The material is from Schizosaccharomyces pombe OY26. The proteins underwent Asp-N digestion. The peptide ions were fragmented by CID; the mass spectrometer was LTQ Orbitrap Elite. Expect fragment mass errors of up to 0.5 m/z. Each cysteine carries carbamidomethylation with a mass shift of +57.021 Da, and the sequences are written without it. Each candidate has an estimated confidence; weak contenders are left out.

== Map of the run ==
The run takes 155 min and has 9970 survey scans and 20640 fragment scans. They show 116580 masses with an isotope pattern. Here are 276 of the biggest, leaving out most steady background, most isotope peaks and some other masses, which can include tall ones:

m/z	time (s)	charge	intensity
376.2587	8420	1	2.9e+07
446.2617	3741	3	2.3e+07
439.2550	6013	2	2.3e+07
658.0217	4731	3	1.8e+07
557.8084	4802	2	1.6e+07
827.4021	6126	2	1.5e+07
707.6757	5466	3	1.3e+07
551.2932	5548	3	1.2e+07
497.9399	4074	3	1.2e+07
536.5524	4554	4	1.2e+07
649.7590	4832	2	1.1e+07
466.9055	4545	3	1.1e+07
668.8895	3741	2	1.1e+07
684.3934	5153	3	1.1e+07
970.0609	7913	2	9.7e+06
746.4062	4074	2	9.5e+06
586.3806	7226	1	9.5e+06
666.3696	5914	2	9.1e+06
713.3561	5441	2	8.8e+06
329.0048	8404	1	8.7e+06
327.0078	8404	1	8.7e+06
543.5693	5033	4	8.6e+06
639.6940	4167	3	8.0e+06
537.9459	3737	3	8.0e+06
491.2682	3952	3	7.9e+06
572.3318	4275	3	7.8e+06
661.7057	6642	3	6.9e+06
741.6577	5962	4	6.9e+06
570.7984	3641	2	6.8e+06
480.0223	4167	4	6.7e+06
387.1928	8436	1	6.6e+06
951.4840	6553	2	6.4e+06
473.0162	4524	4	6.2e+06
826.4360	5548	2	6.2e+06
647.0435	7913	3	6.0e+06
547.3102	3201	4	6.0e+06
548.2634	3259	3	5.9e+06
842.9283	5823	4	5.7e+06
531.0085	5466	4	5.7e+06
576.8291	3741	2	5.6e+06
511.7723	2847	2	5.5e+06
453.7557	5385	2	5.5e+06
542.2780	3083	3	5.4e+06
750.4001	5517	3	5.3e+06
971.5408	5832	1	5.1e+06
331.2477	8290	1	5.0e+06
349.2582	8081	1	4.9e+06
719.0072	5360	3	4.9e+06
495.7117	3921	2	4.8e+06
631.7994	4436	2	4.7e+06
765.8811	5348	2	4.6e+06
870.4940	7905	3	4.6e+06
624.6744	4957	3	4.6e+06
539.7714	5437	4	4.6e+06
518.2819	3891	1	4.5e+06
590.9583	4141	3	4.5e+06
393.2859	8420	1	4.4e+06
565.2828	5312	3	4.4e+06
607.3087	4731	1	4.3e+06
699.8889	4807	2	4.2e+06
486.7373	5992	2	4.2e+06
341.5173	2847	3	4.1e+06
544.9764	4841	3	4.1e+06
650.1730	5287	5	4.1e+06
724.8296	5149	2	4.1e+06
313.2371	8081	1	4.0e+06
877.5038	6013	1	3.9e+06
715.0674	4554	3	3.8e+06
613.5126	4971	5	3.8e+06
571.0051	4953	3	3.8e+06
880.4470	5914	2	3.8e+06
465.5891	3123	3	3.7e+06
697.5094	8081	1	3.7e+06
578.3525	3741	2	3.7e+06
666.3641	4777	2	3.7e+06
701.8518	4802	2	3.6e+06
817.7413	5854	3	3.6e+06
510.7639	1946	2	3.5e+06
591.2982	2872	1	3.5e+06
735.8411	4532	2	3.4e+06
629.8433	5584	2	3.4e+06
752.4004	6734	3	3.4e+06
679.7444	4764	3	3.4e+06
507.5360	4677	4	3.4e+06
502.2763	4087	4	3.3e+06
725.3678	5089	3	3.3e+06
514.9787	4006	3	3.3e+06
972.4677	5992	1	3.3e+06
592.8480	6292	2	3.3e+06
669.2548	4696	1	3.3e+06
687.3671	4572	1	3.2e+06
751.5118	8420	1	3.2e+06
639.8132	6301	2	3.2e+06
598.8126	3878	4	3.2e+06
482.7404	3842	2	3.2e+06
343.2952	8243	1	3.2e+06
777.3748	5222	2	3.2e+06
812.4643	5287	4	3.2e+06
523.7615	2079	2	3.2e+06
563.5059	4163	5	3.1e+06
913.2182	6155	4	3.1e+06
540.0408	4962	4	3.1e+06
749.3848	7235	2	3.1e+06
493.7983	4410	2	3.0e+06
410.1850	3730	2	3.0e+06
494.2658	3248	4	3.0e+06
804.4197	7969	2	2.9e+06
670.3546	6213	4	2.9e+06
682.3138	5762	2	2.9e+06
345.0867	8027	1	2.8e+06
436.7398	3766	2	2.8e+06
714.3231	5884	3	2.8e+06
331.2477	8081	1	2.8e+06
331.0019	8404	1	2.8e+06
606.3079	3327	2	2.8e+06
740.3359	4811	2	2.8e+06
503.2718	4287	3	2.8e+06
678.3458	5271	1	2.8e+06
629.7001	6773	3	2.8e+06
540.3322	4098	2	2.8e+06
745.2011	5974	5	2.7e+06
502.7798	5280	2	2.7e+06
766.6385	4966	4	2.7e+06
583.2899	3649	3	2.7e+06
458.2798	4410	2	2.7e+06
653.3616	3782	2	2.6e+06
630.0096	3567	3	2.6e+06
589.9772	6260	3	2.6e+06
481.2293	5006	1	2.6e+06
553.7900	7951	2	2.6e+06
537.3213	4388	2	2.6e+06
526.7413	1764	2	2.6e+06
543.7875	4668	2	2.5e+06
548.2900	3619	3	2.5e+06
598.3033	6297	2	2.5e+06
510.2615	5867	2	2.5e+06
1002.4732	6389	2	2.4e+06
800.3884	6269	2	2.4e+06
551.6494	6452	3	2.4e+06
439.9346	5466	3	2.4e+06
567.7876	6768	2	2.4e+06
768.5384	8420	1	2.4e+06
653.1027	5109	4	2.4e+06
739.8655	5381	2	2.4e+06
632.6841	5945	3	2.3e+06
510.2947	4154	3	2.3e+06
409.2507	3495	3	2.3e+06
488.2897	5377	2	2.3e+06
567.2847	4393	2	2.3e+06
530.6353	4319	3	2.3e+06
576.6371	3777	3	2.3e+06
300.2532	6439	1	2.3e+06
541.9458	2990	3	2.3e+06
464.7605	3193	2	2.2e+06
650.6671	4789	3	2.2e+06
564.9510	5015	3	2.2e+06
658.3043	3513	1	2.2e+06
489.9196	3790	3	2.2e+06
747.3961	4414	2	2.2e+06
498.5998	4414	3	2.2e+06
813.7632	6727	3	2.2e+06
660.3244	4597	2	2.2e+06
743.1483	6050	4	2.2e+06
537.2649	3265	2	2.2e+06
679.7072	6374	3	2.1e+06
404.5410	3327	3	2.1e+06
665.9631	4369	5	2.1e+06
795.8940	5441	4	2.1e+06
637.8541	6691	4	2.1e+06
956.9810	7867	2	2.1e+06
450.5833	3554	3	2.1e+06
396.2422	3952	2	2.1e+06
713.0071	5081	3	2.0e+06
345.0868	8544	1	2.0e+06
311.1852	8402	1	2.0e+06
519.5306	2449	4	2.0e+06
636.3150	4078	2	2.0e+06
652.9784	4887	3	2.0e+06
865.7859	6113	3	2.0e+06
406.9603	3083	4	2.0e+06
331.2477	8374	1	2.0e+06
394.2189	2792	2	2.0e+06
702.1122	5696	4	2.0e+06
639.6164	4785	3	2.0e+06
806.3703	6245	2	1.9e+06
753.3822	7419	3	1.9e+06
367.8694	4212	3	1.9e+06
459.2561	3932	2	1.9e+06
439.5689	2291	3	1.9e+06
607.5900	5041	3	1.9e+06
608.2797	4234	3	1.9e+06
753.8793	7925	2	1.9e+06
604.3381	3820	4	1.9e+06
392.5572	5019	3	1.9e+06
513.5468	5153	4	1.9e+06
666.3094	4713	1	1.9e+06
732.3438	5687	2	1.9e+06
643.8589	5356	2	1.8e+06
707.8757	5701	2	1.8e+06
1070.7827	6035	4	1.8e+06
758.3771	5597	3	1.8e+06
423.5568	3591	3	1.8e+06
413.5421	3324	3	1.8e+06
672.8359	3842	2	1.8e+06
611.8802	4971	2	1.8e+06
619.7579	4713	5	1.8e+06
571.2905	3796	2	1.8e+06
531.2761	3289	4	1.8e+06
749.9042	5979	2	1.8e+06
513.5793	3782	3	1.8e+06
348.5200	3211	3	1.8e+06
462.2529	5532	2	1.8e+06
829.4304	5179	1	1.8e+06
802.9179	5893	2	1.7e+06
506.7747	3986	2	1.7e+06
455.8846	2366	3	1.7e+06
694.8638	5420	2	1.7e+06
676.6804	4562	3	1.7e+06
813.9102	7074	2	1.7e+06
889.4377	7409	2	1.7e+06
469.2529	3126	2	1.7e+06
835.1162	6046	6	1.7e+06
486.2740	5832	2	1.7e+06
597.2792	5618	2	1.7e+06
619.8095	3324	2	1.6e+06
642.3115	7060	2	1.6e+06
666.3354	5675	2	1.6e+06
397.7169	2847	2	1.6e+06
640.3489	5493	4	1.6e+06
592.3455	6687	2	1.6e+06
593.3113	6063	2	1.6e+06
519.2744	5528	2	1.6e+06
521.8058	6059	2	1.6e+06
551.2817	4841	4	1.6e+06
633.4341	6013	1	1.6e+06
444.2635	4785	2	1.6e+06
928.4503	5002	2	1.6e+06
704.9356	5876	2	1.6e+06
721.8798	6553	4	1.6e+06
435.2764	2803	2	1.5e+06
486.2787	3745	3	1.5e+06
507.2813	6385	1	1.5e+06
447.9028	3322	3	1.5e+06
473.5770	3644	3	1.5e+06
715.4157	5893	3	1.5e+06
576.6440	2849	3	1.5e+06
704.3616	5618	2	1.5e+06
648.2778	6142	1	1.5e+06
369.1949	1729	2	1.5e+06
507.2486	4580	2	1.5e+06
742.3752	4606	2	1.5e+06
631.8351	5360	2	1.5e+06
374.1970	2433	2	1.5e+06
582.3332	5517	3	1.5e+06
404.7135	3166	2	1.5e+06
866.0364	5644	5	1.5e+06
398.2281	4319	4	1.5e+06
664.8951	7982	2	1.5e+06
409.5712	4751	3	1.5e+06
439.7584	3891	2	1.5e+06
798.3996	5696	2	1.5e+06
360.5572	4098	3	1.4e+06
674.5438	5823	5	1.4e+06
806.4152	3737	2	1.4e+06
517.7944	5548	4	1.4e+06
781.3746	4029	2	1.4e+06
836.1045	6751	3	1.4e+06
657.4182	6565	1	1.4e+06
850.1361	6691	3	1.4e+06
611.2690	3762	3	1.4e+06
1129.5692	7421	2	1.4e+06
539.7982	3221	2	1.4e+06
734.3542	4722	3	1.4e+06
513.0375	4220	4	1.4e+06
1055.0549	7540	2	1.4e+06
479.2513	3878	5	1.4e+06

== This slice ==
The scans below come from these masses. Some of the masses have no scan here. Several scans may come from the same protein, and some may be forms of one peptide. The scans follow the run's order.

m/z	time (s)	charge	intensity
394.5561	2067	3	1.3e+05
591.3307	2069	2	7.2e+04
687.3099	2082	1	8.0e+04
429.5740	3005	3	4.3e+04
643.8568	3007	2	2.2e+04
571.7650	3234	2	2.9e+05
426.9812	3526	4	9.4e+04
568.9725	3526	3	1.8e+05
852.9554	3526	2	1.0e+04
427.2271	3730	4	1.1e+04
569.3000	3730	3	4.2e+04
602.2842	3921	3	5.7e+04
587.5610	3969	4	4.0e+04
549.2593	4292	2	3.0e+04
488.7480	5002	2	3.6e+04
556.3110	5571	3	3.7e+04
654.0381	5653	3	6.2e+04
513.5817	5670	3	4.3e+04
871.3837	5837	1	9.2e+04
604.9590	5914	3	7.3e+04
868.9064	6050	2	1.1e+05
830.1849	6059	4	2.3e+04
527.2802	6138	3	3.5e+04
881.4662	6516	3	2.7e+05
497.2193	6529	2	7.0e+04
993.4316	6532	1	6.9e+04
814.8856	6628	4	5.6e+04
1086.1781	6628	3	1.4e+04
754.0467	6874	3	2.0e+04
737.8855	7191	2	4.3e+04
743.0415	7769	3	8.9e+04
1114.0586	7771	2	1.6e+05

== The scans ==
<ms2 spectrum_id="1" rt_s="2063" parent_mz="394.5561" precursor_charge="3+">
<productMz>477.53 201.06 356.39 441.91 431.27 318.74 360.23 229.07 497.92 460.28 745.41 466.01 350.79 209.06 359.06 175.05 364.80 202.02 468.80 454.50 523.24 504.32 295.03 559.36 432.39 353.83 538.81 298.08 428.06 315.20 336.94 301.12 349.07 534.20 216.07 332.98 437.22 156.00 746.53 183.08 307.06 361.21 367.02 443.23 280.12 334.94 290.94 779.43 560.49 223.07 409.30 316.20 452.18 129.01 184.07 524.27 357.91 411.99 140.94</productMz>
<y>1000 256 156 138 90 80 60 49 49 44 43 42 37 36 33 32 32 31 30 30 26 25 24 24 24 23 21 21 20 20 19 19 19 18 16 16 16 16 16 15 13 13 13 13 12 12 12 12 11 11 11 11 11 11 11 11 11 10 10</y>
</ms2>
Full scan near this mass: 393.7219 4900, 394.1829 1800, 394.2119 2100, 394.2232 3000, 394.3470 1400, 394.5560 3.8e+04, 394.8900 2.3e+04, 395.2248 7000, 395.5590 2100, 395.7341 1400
Fragment ions: 175.05 is y1+; 201.06 is a2+; 229.07 is b2+; 318.74 is y8+++; 356.39 is y9+++; 360.23 is y3+; 361.21 is y3+ iso1; 431.27 is y4+; 432.39 is y4+ iso1; 441.91 is y7++; 477.53 is y8++; 504.32 is b9++; 559.36 is y5+; 560.49 is y5+ iso1; 745.41 is y6+; 746.53 is y6+ iso1
ID: DIAHWKAGKR [firm, 99%]

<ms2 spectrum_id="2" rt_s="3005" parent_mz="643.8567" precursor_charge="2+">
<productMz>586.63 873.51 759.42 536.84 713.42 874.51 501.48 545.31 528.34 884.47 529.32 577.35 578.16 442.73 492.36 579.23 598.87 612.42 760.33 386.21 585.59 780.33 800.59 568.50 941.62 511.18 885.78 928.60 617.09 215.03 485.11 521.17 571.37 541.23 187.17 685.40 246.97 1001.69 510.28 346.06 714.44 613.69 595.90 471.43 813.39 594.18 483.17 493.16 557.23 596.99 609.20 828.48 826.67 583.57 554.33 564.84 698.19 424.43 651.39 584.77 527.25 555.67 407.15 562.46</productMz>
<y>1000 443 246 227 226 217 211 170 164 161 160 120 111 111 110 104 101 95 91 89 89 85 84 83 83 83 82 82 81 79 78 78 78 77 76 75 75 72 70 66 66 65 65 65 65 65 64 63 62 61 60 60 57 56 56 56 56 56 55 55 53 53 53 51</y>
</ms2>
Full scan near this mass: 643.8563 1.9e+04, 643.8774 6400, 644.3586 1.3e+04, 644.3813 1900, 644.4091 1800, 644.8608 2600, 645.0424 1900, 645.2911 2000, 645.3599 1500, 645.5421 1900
Fragment ions: 187.17 is a2+; 215.03 is b2+; 386.21 is a4+; 492.36 is y10-H2O++; 501.48 is y10++; 510.28 is b5-H2O+; 511.18 is b5-NH3+; 528.34 is b5+; 536.84 is y11++; 586.63 is y12++; 713.42 is b7+; 714.44 is b7+ iso1; 759.42 is y8+; 760.33 is y8+ iso1; 800.59 is b8+; 873.51 is y9+; 874.51 is y9+ iso1; 928.60 is b9+; 1001.69 is y10+
ID: DVAKNGKSQGLGL [firm, 99%]

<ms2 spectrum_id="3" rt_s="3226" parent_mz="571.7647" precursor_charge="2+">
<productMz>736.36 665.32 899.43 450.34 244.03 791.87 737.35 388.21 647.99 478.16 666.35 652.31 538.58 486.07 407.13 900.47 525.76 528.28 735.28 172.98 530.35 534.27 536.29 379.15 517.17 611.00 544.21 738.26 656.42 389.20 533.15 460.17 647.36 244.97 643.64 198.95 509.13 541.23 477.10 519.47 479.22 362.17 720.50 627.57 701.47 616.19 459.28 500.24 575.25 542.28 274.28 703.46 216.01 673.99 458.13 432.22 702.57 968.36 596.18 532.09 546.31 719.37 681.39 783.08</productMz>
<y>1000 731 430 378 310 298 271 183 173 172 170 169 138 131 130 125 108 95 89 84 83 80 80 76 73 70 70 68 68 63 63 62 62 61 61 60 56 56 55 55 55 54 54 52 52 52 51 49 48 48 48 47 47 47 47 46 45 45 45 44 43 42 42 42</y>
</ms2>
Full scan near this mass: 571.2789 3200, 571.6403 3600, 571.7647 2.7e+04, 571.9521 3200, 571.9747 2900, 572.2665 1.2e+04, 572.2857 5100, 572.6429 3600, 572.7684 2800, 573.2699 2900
Fragment ions: 172.98 is b2+; 216.01 is a3+; 244.03 is b3+; 274.28 is y2+; 379.15 is a4+; 388.21 is y3+; 407.13 is b4+; 450.34 is y7++; 460.17 is b5-H2O+; 478.16 is b5+; 479.22 is b5+ iso1; 486.07 is y8++; 534.27 is y4-NH3+; 575.25 is b6-NH3+; 665.32 is y5+; 666.35 is y5+ iso1; 719.37 is y6-NH3+; 736.36 is y6+; 737.35 is y6+ iso1; 899.43 is y7+; 900.47 is y7+ iso1; 968.36 is b9+
ID: DGAYANYNVR [firm, 99%]

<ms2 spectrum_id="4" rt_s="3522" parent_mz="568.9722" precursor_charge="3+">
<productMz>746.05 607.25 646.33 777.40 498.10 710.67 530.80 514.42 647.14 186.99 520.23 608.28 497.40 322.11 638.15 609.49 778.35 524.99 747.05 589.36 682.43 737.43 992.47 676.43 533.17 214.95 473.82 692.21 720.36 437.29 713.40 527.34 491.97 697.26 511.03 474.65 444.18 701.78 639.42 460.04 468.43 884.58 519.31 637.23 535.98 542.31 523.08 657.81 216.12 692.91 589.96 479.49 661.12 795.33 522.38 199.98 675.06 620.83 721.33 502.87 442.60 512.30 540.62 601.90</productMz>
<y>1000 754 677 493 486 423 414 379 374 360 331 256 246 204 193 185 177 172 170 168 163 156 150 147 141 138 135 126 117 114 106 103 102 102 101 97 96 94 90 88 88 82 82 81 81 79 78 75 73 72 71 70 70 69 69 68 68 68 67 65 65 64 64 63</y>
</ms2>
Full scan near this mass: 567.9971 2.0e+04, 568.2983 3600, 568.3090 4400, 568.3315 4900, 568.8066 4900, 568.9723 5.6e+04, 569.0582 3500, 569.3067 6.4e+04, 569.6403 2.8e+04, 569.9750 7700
Relative to scan 2, the neutral mass is about 418.20 Da heavier. Recurring here: that scan's b2+ and b7+. Shifted by that mass, divided by the ion's charge: scan 2's y10++ to 710.67 (y13++ here), y11++ to 746.05 (y14++ here), y12++ to 795.33 (y15++ here).
Fragment ions: 186.99 is a2+; 214.95 is b2+; 322.11 is y2+; 437.29 is y3+; 530.80 is y15+++; 533.17 is y4-NH3+; 589.36 is y11++ or y5-H2O+; 607.25 is y5+; 608.28 is y5+ iso1; 646.33 is y12++; 692.21 is b14++; 710.67 is y13++; 713.40 is b7+; 720.36 is y6+; 721.33 is y6+ iso1; 746.05 is y14++; 777.40 is y7+; 778.35 is y7+ iso1; 795.33 is y15++; 992.47 is y9+
ID: DVAKNGKSQGLGLDRF [firm, 99%]

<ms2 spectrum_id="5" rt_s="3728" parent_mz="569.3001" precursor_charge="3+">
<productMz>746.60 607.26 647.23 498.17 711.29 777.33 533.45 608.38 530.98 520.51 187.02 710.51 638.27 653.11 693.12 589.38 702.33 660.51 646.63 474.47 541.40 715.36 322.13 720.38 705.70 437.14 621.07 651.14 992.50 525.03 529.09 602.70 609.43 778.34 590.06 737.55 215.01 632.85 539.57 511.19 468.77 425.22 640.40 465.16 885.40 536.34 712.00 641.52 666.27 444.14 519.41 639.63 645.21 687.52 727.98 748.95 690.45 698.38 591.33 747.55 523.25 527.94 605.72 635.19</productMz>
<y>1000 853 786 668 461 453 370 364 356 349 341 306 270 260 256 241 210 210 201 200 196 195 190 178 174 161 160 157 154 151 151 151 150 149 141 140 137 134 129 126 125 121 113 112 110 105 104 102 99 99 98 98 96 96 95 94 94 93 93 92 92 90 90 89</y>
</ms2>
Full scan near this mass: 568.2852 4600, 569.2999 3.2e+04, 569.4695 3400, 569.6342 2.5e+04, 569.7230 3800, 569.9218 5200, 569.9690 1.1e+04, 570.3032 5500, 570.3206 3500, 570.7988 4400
Compared with scan 4, this peptide measures about 0.98 Da heavier. Shared peaks include scan 4's b2+, y2+, y3+, y5+, y6+, y7+, y9+ and y15+++.
Fragment ions: 187.02 is a2+; 215.01 is b2+; 322.13 is y2+; 437.14 is y3+; 465.16 is b9++; 474.47 is y13+++; 498.17 is y14+++; 511.19 is b5-H2O+; 529.09 is b5+; 530.98 is y15+++; 541.40 is b11-H2O++; 607.26 is y5+; 608.38 is y5+ iso1; 647.23 is y12++; 693.12 is b14++; 711.29 is y13++; 720.38 is y6+; 746.60 is y14++; 777.33 is y7+; 778.34 is y7+ iso1; 992.50 is y9+
ID: DVAKN(deam)GKSQGLGLDRF [good, 95%]

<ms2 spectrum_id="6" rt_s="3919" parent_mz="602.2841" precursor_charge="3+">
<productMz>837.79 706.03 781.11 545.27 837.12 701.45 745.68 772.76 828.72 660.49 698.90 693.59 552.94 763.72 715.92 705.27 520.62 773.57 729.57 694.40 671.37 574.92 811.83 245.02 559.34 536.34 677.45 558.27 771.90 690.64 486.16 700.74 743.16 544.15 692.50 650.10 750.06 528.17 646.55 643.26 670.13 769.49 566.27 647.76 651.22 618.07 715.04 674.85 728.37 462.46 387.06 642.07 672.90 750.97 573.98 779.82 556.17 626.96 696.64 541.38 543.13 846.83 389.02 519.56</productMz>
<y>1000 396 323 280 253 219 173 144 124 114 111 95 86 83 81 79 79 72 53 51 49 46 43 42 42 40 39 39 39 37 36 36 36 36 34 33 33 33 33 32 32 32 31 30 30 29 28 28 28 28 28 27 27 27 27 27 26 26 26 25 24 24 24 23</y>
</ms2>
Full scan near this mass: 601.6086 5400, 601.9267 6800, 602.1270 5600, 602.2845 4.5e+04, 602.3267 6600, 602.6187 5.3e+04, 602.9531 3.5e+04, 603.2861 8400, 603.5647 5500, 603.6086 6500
Fragment ions: 245.02 is b2+; 486.16 is b5+; 660.49 is y12++; 706.03 is y7+; 745.68 is y14++; 763.72 is b15-H2O++; 772.76 is b15++; 781.11 is y15++; 828.72 is b16-H2O++ or b16-NH3++; 837.79 is b16++
ID: DEAGLPTKMRGEDGSEI [firm, 99%]

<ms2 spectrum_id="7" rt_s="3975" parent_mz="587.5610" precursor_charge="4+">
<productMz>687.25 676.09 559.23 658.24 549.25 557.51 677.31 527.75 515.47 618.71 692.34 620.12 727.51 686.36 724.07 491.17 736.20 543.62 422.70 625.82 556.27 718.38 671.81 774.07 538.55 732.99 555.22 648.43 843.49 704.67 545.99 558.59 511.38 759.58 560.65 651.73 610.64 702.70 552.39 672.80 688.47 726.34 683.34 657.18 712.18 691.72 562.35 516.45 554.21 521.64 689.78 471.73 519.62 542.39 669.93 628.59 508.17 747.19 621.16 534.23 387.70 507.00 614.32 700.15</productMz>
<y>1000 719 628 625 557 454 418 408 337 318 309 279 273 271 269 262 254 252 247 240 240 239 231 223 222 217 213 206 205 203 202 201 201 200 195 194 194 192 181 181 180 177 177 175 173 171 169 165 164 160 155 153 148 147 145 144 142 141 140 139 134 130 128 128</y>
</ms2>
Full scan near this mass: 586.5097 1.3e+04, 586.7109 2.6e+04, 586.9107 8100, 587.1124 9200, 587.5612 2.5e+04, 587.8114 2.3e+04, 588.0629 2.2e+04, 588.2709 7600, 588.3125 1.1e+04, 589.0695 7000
Fragment ions: 491.17 is y4+; 557.51 is b9++
ID: DRVRELCIAKASSQEILKAC [firm, 99%]

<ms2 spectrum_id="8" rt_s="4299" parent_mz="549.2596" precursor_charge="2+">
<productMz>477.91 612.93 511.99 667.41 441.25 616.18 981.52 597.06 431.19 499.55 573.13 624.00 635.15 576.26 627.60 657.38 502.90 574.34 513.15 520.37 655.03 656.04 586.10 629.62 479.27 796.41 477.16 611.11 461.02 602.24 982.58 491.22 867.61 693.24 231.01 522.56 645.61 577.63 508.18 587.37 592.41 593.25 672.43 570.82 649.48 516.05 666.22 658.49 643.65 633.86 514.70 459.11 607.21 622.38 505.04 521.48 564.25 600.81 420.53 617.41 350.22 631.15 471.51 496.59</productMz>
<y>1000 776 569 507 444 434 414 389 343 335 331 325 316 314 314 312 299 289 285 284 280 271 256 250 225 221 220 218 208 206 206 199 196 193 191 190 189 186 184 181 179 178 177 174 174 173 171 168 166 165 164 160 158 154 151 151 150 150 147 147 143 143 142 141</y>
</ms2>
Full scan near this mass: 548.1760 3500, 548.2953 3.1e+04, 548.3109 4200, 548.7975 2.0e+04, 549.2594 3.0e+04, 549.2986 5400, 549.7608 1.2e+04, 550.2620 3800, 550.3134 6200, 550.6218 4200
Fragment ions: 231.01 is b2+; 431.19 is b4+; 441.25 is y4+; 511.99 is b9++; 657.38 is b6+; 658.49 is b6+ iso1; 667.41 is y6+; 796.41 is y7+; 867.61 is y8+
ID: DDAEIIHVEG [firm, 99%]

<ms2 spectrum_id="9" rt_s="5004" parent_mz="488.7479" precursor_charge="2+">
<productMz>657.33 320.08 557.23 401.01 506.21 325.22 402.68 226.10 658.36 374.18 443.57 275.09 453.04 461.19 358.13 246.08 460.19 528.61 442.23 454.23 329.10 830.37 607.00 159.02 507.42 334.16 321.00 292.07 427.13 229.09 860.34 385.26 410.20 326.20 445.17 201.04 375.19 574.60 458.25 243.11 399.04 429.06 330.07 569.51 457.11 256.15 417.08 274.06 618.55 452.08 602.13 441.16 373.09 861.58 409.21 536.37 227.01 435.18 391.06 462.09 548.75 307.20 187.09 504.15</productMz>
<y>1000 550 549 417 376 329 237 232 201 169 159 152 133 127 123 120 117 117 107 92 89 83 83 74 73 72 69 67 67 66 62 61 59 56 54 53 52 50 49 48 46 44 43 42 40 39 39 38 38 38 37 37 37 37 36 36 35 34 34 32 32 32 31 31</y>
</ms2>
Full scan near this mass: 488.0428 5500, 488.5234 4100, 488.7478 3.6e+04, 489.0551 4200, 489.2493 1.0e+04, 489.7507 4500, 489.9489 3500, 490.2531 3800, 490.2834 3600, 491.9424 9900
Fragment ions: 159.02 is imm W; 229.09 is y2-NH3+; 246.08 is y2+; 292.07 is a3+; 320.08 is b3+; 329.10 is y5++; 374.18 is y3+; 375.19 is y3+ iso1; 402.68 is y6++; 506.21 is b4+; 657.33 is y5+; 658.36 is y5+ iso1; 830.37 is b7+
ID: DGFWPKVQ [firm, 99%]

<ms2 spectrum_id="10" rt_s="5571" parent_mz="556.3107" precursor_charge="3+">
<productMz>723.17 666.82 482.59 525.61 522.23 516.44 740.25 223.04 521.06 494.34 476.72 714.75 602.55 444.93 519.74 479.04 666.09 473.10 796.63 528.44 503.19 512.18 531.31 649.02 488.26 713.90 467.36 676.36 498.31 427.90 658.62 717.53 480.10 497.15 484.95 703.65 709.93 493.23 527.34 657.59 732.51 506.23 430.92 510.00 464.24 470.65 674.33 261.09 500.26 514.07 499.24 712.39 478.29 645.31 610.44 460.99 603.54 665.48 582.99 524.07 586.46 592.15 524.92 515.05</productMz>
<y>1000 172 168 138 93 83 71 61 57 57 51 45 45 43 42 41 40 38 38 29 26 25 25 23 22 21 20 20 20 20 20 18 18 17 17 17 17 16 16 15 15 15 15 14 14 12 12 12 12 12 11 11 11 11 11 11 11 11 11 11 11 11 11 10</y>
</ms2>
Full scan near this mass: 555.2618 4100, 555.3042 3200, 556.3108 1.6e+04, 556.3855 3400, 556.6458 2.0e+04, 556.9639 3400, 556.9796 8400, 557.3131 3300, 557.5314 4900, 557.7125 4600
Fragment ions: 223.04 is y2+; 482.59 is b13+++; 525.61 is b14-H2O+++ or b14-NH3+++; 602.55 is b11++; 666.82 is b12++; 723.17 is b13++; 796.63 is b14++
ID: DKSKSVKSVLMQLFG [firm, 99%]

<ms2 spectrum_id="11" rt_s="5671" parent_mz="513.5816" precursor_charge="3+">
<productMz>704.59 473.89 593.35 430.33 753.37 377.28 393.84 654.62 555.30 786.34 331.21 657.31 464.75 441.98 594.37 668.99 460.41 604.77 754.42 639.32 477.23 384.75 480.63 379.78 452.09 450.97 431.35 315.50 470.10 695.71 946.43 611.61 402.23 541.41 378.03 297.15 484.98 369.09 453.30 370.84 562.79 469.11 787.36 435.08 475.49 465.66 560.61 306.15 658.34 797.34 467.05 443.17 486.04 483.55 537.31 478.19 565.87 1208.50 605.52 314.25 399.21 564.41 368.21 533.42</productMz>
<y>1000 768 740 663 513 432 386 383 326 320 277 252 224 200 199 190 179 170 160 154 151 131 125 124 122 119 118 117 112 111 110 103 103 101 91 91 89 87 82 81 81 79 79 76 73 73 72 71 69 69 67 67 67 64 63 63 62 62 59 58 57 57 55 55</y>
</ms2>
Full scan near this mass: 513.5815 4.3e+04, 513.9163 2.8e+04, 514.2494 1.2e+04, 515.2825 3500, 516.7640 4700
Fragment ions: 297.15 is y5++; 314.25 is y3-NH3+; 331.21 is y3+; 368.21 is y6-H2O++; 377.28 is y6++; 384.75 is b7-H2O++; 393.84 is b7++; 430.33 is y4+; 431.35 is y4+ iso1; 441.98 is y7++; 464.75 is b8-H2O++; 470.10 is b12+++; 473.89 is b8++; 555.30 is b9++; 593.35 is y5+; 594.37 is y5+ iso1; 604.77 is b10++; 639.32 is b6-H2O+; 657.31 is b6+; 658.34 is b6+ iso1; 668.99 is b11++; 704.59 is b12++; 753.37 is y6+; 754.42 is y6+ iso1; 786.34 is b7+; 787.36 is b7+ iso1; 946.43 is b8+; 1208.50 is b10+
ID: DGHFSLECYVKAL [firm, 99%]

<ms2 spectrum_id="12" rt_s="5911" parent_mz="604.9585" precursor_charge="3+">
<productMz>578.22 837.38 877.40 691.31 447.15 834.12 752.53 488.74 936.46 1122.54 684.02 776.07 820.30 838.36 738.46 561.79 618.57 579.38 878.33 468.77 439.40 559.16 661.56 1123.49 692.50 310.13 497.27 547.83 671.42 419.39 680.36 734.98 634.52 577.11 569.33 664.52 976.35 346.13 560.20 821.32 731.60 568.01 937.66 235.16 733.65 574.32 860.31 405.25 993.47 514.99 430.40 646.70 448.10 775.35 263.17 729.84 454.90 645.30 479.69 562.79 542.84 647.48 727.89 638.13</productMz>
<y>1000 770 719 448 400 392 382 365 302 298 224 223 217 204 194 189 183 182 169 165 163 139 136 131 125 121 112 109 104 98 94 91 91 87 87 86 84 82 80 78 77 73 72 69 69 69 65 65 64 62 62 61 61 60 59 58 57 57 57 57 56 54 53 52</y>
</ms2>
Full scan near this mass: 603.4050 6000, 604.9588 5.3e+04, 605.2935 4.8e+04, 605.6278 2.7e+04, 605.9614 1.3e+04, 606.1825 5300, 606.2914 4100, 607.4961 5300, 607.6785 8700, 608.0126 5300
Fragment ions: 235.16 is a2+; 263.17 is b2+; 310.13 is y2+; 346.13 is y5++; 419.39 is b7++; 439.40 is y7++; 447.15 is y3+; 448.10 is y3+ iso1; 468.77 is b8++; 479.69 is y8-H2O++; 488.74 is y8++; 497.27 is b9++; 561.79 is b10++; 574.32 is b5-NH3+; 578.22 is y4+; 579.38 is y4+ iso1; 618.57 is b11++; 684.02 is b12++; 691.31 is y5+; 692.50 is y5+ iso1; 738.46 is b6+; 752.53 is b13++; 776.07 is y13++; 820.30 is y6+; 821.32 is y6+ iso1; 834.12 is b14++; 837.38 is b7+; 838.36 is b7+ iso1; 860.31 is y7-NH3+; 877.40 is y7+; 878.33 is y7+ iso1; 936.46 is b8+; 976.35 is y8+; 993.47 is b9+; 1122.54 is b10+; 1123.49 is b10+ iso1
ID: DFEKAFVVGEIMHYQ [firm, 99%]

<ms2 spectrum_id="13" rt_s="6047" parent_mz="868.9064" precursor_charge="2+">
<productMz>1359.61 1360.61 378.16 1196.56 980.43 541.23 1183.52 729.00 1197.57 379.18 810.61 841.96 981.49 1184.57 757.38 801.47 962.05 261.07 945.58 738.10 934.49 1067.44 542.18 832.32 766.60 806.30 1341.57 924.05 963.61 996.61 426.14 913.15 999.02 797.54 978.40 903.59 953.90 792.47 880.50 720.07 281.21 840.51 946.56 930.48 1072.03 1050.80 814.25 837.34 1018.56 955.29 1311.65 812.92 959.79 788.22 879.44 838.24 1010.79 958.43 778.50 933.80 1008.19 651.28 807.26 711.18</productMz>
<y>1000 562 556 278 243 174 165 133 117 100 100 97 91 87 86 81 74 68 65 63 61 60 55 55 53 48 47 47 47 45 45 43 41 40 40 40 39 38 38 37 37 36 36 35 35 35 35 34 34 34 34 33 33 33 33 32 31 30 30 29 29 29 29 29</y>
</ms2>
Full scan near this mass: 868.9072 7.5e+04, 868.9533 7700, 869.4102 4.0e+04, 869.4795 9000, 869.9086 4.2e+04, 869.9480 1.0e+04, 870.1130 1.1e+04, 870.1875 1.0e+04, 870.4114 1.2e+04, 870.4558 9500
Fragment ions: 281.21 is y2+; 378.16 is y3+; 379.18 is y3+ iso1; 426.14 is b3+; 541.23 is y4+; 542.18 is y4+ iso1; 651.28 is b5+; 729.00 is b12++ or y12-H2O++; 757.38 is y6+; 801.47 is b13-H2O++; 810.61 is b13++; 879.44 is b7+; 980.43 is b8+; 981.49 is b8+ iso1; 1067.44 is b9+; 1183.52 is y10+; 1184.57 is y10+ iso1; 1196.56 is b10+; 1197.57 is b10+ iso1; 1311.65 is y11+; 1341.57 is b11-H2O+; 1359.61 is b11+; 1360.61 is b11+ iso1
ID: DFYKPDLTSEYPYV [firm, 99%]

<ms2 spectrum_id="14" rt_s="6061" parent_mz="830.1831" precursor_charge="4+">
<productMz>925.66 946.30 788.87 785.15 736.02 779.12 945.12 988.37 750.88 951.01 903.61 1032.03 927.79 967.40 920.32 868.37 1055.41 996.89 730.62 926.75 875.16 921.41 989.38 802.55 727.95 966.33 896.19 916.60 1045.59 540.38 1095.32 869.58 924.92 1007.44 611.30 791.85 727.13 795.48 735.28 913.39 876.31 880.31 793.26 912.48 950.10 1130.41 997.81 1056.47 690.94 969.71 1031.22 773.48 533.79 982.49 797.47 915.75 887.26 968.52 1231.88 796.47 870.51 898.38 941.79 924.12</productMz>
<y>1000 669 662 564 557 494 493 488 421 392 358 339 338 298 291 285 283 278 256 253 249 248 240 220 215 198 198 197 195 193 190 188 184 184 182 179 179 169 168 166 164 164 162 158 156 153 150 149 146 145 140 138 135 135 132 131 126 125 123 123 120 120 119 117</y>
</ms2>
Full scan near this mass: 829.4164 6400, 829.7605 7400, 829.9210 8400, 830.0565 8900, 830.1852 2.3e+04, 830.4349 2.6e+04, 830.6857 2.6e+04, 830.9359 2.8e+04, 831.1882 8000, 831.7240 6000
Fragment ions: 540.38 is y5+; 611.30 is y6+; 793.26 is b14++; 868.37 is y8+; 924.12 is y16++; 924.92 is b16++; 967.40 is y9+; 968.52 is y9+ iso1; 988.37 is b26+++; 1130.41 is y10+
ID: (ac)-SFDRKDIGIKGLVLYTPNQYVEQAALEAH [good, 90%]

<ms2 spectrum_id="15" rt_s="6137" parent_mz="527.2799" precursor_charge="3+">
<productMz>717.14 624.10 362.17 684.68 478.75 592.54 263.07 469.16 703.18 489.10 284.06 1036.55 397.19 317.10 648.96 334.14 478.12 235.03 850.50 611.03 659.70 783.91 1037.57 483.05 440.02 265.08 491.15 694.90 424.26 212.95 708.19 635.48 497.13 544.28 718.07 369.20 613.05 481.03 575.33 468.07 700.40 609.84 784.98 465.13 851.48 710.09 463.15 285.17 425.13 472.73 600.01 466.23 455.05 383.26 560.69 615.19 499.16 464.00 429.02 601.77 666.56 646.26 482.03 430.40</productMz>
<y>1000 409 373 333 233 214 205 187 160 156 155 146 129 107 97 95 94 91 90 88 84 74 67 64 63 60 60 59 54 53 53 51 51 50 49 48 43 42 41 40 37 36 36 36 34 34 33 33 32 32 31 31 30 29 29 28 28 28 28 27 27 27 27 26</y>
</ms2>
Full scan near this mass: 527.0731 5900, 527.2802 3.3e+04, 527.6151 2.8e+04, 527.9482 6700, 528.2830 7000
Fragment ions: 212.95 is b2+; 284.06 is b3+; 334.14 is y2+; 362.17 is b10+++; 397.19 is b4+; 489.10 is y12+++; 497.13 is y3+; 544.28 is b5+; 592.54 is y9++; 624.10 is b11++; 648.96 is y10++; 684.68 is y11++; 700.40 is b6+; 717.14 is b12++; 1036.55 is y8+; 1037.57 is y8+ iso1
ID: DPAIFRKLAAYWE [firm, 99%]

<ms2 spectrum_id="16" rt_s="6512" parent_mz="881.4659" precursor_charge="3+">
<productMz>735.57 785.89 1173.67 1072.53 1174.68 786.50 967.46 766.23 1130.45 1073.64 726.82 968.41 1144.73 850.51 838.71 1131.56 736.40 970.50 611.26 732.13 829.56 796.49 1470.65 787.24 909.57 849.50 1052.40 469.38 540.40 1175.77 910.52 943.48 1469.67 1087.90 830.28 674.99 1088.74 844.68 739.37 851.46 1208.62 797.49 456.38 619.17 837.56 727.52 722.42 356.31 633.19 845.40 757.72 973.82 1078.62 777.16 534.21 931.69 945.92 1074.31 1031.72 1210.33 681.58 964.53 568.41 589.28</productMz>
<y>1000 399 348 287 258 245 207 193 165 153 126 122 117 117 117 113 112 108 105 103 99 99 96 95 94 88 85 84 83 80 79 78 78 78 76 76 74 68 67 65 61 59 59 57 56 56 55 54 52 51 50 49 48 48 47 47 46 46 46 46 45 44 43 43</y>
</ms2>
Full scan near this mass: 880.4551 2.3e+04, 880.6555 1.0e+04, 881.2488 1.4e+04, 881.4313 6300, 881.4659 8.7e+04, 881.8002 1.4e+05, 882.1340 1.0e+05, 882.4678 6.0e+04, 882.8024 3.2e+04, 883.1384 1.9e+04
Relative to scan 14, the neutral mass is about 675.33 Da lighter. Recurring here: scan 14's y5+, y6+, y9+ and y10+.
Fragment ions: 469.38 is y4+; 540.40 is y5+; 611.26 is y6+; 722.42 is y7-NH3+; 726.82 is y13-NH3++ or y13-H2O++; 735.57 is y13++; 739.37 is y7+; 785.89 is y14++; 796.49 is b8+; 797.49 is b8+ iso1; 829.56 is b15-H2O++; 838.71 is b15++; 909.57 is b9+; 943.48 is b17-H2O++; 964.53 is y17-H2O++; 967.46 is y9+; 968.41 is y9+ iso1; 1052.40 is b19++; 1072.53 is b10+; 1073.64 is b10+ iso1; 1078.62 is b20-H2O++; 1130.45 is y10+; 1131.56 is y10+ iso1; 1173.67 is b11+; 1174.68 is b11+ iso1; 1208.62 is b22++; 1469.67 is y13+
ID: DIGIKGLVLYTPNQYVEQAALEAH [firm, 99%]

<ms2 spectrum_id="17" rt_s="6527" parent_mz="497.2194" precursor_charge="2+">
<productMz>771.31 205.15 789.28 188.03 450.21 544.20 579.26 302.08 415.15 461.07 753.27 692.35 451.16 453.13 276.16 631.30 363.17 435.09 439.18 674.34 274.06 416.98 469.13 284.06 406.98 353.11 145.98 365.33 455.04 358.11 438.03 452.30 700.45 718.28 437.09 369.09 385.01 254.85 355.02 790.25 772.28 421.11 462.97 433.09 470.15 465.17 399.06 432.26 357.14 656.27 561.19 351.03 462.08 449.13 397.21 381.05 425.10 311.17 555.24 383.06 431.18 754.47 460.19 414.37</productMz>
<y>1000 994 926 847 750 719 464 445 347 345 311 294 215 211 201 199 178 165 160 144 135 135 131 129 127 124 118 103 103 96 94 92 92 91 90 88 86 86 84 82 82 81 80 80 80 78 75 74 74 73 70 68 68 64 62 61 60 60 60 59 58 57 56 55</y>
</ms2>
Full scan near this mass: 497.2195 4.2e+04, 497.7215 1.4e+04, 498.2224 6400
Fragment ions: 205.15 is y1+; 274.06 is a2+; 276.16 is y2+; 284.06 is b2-H2O+; 302.08 is b2+; 363.17 is y3+; 397.21 is b3-H2O+; 415.15 is b3+; 432.26 is y4-H2O+; 450.21 is y4+; 451.16 is y4+ iso1; 544.20 is b4+; 561.19 is y5-H2O+; 579.26 is y5+; 631.30 is b5+; 674.34 is y6-H2O+; 692.35 is y6+; 718.28 is b6+; 771.31 is b7-H2O+; 772.28 is b7-H2O+ iso1; 789.28 is b7+; 790.25 is b7+ iso1
ID: DWIESSAW [firm, 99%]

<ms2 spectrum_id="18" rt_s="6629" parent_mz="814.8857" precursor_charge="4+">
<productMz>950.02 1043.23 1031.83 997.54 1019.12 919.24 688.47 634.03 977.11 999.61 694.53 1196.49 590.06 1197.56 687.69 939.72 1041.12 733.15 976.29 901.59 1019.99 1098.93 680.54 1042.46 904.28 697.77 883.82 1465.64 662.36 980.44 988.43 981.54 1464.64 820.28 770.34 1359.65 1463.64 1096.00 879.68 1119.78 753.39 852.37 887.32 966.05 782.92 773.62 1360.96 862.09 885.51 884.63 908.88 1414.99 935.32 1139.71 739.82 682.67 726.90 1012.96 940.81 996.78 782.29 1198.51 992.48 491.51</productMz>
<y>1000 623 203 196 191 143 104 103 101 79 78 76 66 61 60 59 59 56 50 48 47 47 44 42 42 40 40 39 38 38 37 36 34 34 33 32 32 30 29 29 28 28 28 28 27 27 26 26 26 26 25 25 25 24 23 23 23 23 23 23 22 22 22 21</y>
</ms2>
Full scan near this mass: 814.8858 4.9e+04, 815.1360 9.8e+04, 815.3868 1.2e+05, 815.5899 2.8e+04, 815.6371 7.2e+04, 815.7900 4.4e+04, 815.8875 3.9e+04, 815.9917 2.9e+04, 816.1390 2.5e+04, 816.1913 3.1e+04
Compared with scan 13, this peptide measures about 1519.72 Da heavier. Shared peaks include scan 13's b8+, b10+ and b11+.
Fragment ions: 753.39 is y6+; 980.44 is b8+; 1019.12 is b25+++; 1196.49 is b10+; 1197.56 is b10+ iso1; 1359.65 is b11+; 1463.64 is b24++
ID: DFYKPDLTSEYPYVDGHFSLECYVKAL [good, 90%]

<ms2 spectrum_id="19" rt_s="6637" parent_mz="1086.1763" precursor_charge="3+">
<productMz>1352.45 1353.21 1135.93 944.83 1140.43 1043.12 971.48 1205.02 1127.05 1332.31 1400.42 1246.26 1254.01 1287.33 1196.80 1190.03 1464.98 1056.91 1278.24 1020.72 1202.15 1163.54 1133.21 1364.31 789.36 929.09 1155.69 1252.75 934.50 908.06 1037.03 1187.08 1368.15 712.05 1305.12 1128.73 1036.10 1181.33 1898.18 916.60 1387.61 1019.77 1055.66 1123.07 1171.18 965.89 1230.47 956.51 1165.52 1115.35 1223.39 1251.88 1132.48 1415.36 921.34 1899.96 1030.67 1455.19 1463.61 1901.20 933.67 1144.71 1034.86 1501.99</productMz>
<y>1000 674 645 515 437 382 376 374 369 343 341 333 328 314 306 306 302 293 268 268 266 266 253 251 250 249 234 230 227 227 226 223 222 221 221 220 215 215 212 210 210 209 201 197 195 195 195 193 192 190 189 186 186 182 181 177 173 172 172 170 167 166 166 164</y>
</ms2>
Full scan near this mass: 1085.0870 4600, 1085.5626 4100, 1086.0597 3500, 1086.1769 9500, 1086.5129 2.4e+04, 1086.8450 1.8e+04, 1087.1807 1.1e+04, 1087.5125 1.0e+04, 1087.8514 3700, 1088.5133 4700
Compared with scan 11, this peptide measures about 1717.78 Da heavier. Shifted by that mass, divided by the ion's charge: that scan's b7++ to 1252.75 (b21++ here), b8++ to 1332.31 (b22++ here), b10++ to 1463.61 (b24++ here).
Fragment ions: 944.83 is y24+++; 1190.03 is y20++; 1246.26 is y21++; 1252.75 is b21++; 1332.31 is b22++; 1352.45 is y23++; 1463.61 is b24++
ID: DFYKPDLTSEYPYVDGHFSLECYVKAL [good, 90%]

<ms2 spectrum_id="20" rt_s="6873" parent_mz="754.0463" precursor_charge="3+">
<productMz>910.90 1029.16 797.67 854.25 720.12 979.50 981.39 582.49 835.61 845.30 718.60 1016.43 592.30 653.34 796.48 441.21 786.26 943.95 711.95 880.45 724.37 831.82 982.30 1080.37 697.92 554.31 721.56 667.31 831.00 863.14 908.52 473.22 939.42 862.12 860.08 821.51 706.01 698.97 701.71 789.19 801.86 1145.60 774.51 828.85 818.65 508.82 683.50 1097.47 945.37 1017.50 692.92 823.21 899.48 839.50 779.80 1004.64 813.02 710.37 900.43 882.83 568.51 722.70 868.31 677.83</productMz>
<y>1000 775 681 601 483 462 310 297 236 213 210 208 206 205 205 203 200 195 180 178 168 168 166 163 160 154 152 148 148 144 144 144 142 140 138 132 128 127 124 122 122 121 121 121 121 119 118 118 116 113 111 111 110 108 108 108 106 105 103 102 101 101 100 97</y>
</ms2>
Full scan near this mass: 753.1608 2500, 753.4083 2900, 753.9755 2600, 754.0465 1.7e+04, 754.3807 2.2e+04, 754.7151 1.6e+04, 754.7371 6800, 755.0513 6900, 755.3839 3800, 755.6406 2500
Against scan 8, this peptide measures about 1162.61 Da heavier. The peaks in common include scan 8's y4+, y6+ and y7+.
Fragment ions: 441.21 is y4+; 473.22 is b8++; 508.82 is b9++; 554.31 is y5+; 582.49 is b10++; 667.31 is y6+; 796.48 is y7+; 797.67 is b14++; 835.61 is y15++; 854.25 is b15++; 899.48 is y16++; 910.90 is b16++; 945.37 is b8+; 981.39 is y17++; 1016.43 is b9+; 1017.50 is b9+ iso1; 1097.47 is y10+
ID: DAIYQVVRAFDDAEIIHVEG [firm, 99%]

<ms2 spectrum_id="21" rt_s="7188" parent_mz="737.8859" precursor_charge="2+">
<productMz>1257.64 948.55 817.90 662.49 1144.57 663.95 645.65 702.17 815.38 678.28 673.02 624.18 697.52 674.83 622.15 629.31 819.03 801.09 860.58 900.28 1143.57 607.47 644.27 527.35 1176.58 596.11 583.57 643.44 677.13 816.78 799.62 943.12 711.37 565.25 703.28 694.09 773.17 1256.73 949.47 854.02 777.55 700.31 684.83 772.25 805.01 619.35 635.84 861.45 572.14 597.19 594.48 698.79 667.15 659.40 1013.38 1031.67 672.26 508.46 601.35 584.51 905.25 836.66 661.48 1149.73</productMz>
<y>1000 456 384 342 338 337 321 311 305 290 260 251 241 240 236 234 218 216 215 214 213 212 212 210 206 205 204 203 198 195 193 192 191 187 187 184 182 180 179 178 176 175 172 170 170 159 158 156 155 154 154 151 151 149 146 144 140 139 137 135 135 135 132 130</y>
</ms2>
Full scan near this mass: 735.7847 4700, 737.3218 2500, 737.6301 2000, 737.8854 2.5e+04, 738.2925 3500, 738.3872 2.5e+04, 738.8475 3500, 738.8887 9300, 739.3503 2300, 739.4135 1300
Fragment ions: 527.35 is b5+; 643.44 is y6-H2O+; 661.48 is y6+; 948.55 is y9+; 949.47 is y9+ iso1; 1143.57 is b11+; 1256.73 is b12+
ID: DALQVSEASEIISL [good, 90%]

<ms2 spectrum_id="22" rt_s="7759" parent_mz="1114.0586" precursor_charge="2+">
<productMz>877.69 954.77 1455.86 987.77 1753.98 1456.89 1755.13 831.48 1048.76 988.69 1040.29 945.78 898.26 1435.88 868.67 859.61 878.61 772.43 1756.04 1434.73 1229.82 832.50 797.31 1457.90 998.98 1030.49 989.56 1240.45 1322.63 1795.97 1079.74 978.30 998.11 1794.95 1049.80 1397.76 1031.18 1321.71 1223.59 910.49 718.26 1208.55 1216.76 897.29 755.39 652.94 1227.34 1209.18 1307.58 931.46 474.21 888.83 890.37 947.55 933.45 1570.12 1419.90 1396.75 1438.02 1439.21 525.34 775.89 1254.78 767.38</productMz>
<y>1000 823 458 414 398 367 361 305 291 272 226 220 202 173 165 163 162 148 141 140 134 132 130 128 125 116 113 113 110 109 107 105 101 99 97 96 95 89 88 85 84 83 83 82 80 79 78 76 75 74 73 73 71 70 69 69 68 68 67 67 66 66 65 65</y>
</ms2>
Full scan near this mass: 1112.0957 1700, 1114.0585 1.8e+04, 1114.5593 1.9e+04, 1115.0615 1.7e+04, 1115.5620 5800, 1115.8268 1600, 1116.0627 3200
Fragment ions: 474.21 is b5+; 755.39 is b8-NH3+; 772.43 is b8+; 831.48 is y7+; 832.50 is y7+ iso1; 868.67 is y16-H2O++; 877.69 is y16++; 954.77 is b18++; 987.77 is y9+; 988.69 is y9+ iso1; 998.11 is b19++; 1048.76 is b20++; 1223.59 is b12-NH3+; 1229.82 is y11+; 1396.75 is b14+; 1455.86 is y13+; 1456.89 is y13+ iso1; 1753.98 is y16+; 1755.13 is y16+ iso1; 1794.95 is b17+; 1795.97 is b17+ iso1
ID: DSAAEPSNPELEGVRELLSTL [good, 90%]

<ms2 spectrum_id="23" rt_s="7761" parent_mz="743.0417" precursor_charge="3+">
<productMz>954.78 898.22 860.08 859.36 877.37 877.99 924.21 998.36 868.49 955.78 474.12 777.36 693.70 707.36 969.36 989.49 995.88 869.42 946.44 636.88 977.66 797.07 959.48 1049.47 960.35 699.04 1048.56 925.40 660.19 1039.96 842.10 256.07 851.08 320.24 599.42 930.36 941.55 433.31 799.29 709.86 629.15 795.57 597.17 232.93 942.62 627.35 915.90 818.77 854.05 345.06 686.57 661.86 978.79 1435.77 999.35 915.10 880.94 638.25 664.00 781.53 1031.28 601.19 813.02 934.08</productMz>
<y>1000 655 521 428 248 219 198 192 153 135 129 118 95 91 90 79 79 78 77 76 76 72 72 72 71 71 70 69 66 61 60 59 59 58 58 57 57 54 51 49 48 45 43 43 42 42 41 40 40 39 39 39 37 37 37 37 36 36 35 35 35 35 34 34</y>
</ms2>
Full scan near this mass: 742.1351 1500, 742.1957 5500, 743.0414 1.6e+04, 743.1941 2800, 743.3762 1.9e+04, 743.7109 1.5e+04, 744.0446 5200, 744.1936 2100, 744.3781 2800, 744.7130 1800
The same neutral mass as scan 22, in a different charge state and at about the same time. Recurring here: scan 22's b5+, b18++, b20++ and y16++.
Fragment ions: 256.07 is b3-H2O+; 320.24 is y3+; 345.06 is b4+; 433.31 is y4+; 474.12 is b5+; 777.36 is b15++; 868.49 is y16-H2O++; 877.37 is y16++; 898.22 is b17++; 954.78 is b18++; 969.36 is y9-H2O+ or y18-NH3++; 977.66 is y18++; 998.36 is b10+; 999.35 is b10+ iso1; 1048.56 is b20++
ID: DSAAEPSNPELEGVRELLSTL [firm, 99%]

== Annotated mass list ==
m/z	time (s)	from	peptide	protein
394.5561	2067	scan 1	DIAHWKAGKR	SPAC27E2.03c
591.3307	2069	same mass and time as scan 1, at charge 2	DIAHWKAGKR	SPAC27E2.03c
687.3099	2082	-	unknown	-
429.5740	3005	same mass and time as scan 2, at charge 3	DVAKNGKSQGLGL	hcs1
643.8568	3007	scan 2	DVAKNGKSQGLGL	hcs1
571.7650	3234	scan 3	DGAYANYNVR	hcs1
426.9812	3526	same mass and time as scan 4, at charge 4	DVAKNGKSQGLGLDRF	hcs1
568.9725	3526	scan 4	DVAKNGKSQGLGLDRF	hcs1
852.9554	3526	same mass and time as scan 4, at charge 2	DVAKNGKSQGLGLDRF	hcs1
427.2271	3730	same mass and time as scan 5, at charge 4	DVAKN(deam)GKSQGLGLDRF	hcs1
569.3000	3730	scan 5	DVAKN(deam)GKSQGLGLDRF	hcs1
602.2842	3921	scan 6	DEAGLPTKMRGEDGSEI	SPAC29E6.06c
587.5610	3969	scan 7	DRVRELCIAKASSQEILKAC	SPAC29E6.06c
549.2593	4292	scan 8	DDAEIIHVEG	SPAC27E2.03c
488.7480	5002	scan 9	DGFWPKVQ	SPAC29E6.06c
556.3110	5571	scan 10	DKSKSVKSVLMQLFG	hcs1
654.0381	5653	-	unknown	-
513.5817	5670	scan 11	DGHFSLECYVKAL	hcs1
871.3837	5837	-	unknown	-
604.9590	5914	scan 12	DFEKAFVVGEIMHYQ	SPAC27E2.03c
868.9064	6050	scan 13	DFYKPDLTSEYPYV	hcs1
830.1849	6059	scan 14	(ac)-SFDRKDIGIKGLVLYTPNQYVEQAALEAH	hcs1
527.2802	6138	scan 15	DPAIFRKLAAYWE	SPAC29E6.06c
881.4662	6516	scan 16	DIGIKGLVLYTPNQYVEQAALEAH	hcs1
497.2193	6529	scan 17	DWIESSAW	hcs1
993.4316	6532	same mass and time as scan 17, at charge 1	DWIESSAW	hcs1
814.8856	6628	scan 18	DFYKPDLTSEYPYVDGHFSLECYVKAL	hcs1
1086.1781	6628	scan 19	DFYKPDLTSEYPYVDGHFSLECYVKAL	hcs1
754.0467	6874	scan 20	DAIYQVVRAFDDAEIIHVEG	SPAC27E2.03c
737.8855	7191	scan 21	DALQVSEASEIISL	SPAC29E6.06c
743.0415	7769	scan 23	DSAAEPSNPELEGVRELLSTL	hcs1
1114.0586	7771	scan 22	DSAAEPSNPELEGVRELLSTL	hcs1

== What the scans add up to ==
- Scans 1, 8, 12 and 20: 4 peptides of Obg-like ATPase 1 (SPAC27E2.03c, O13998). These scans cover residues 117-136, 339-353 and 383-392 of its 392 residues.
- Scans 2, 3, 4, 5, 10, 11, 13, 14, 16, 17, 18, 19, 22 and 23: 11 peptides of Hydroxymethylglutaryl-CoA synthase (hcs1, P54874). These scans cover residues 2-30, 90-104, 130-137, 192-244 and 268-288 of its 447 residues.
- Scans 6, 7, 9, 15 and 21: 5 peptides of Probable cysteine--tRNA ligase (SPAC29E6.06c, Q09860). These scans cover residues 176-197, 214-226, 599-618 and 705-721 of its 754 residues.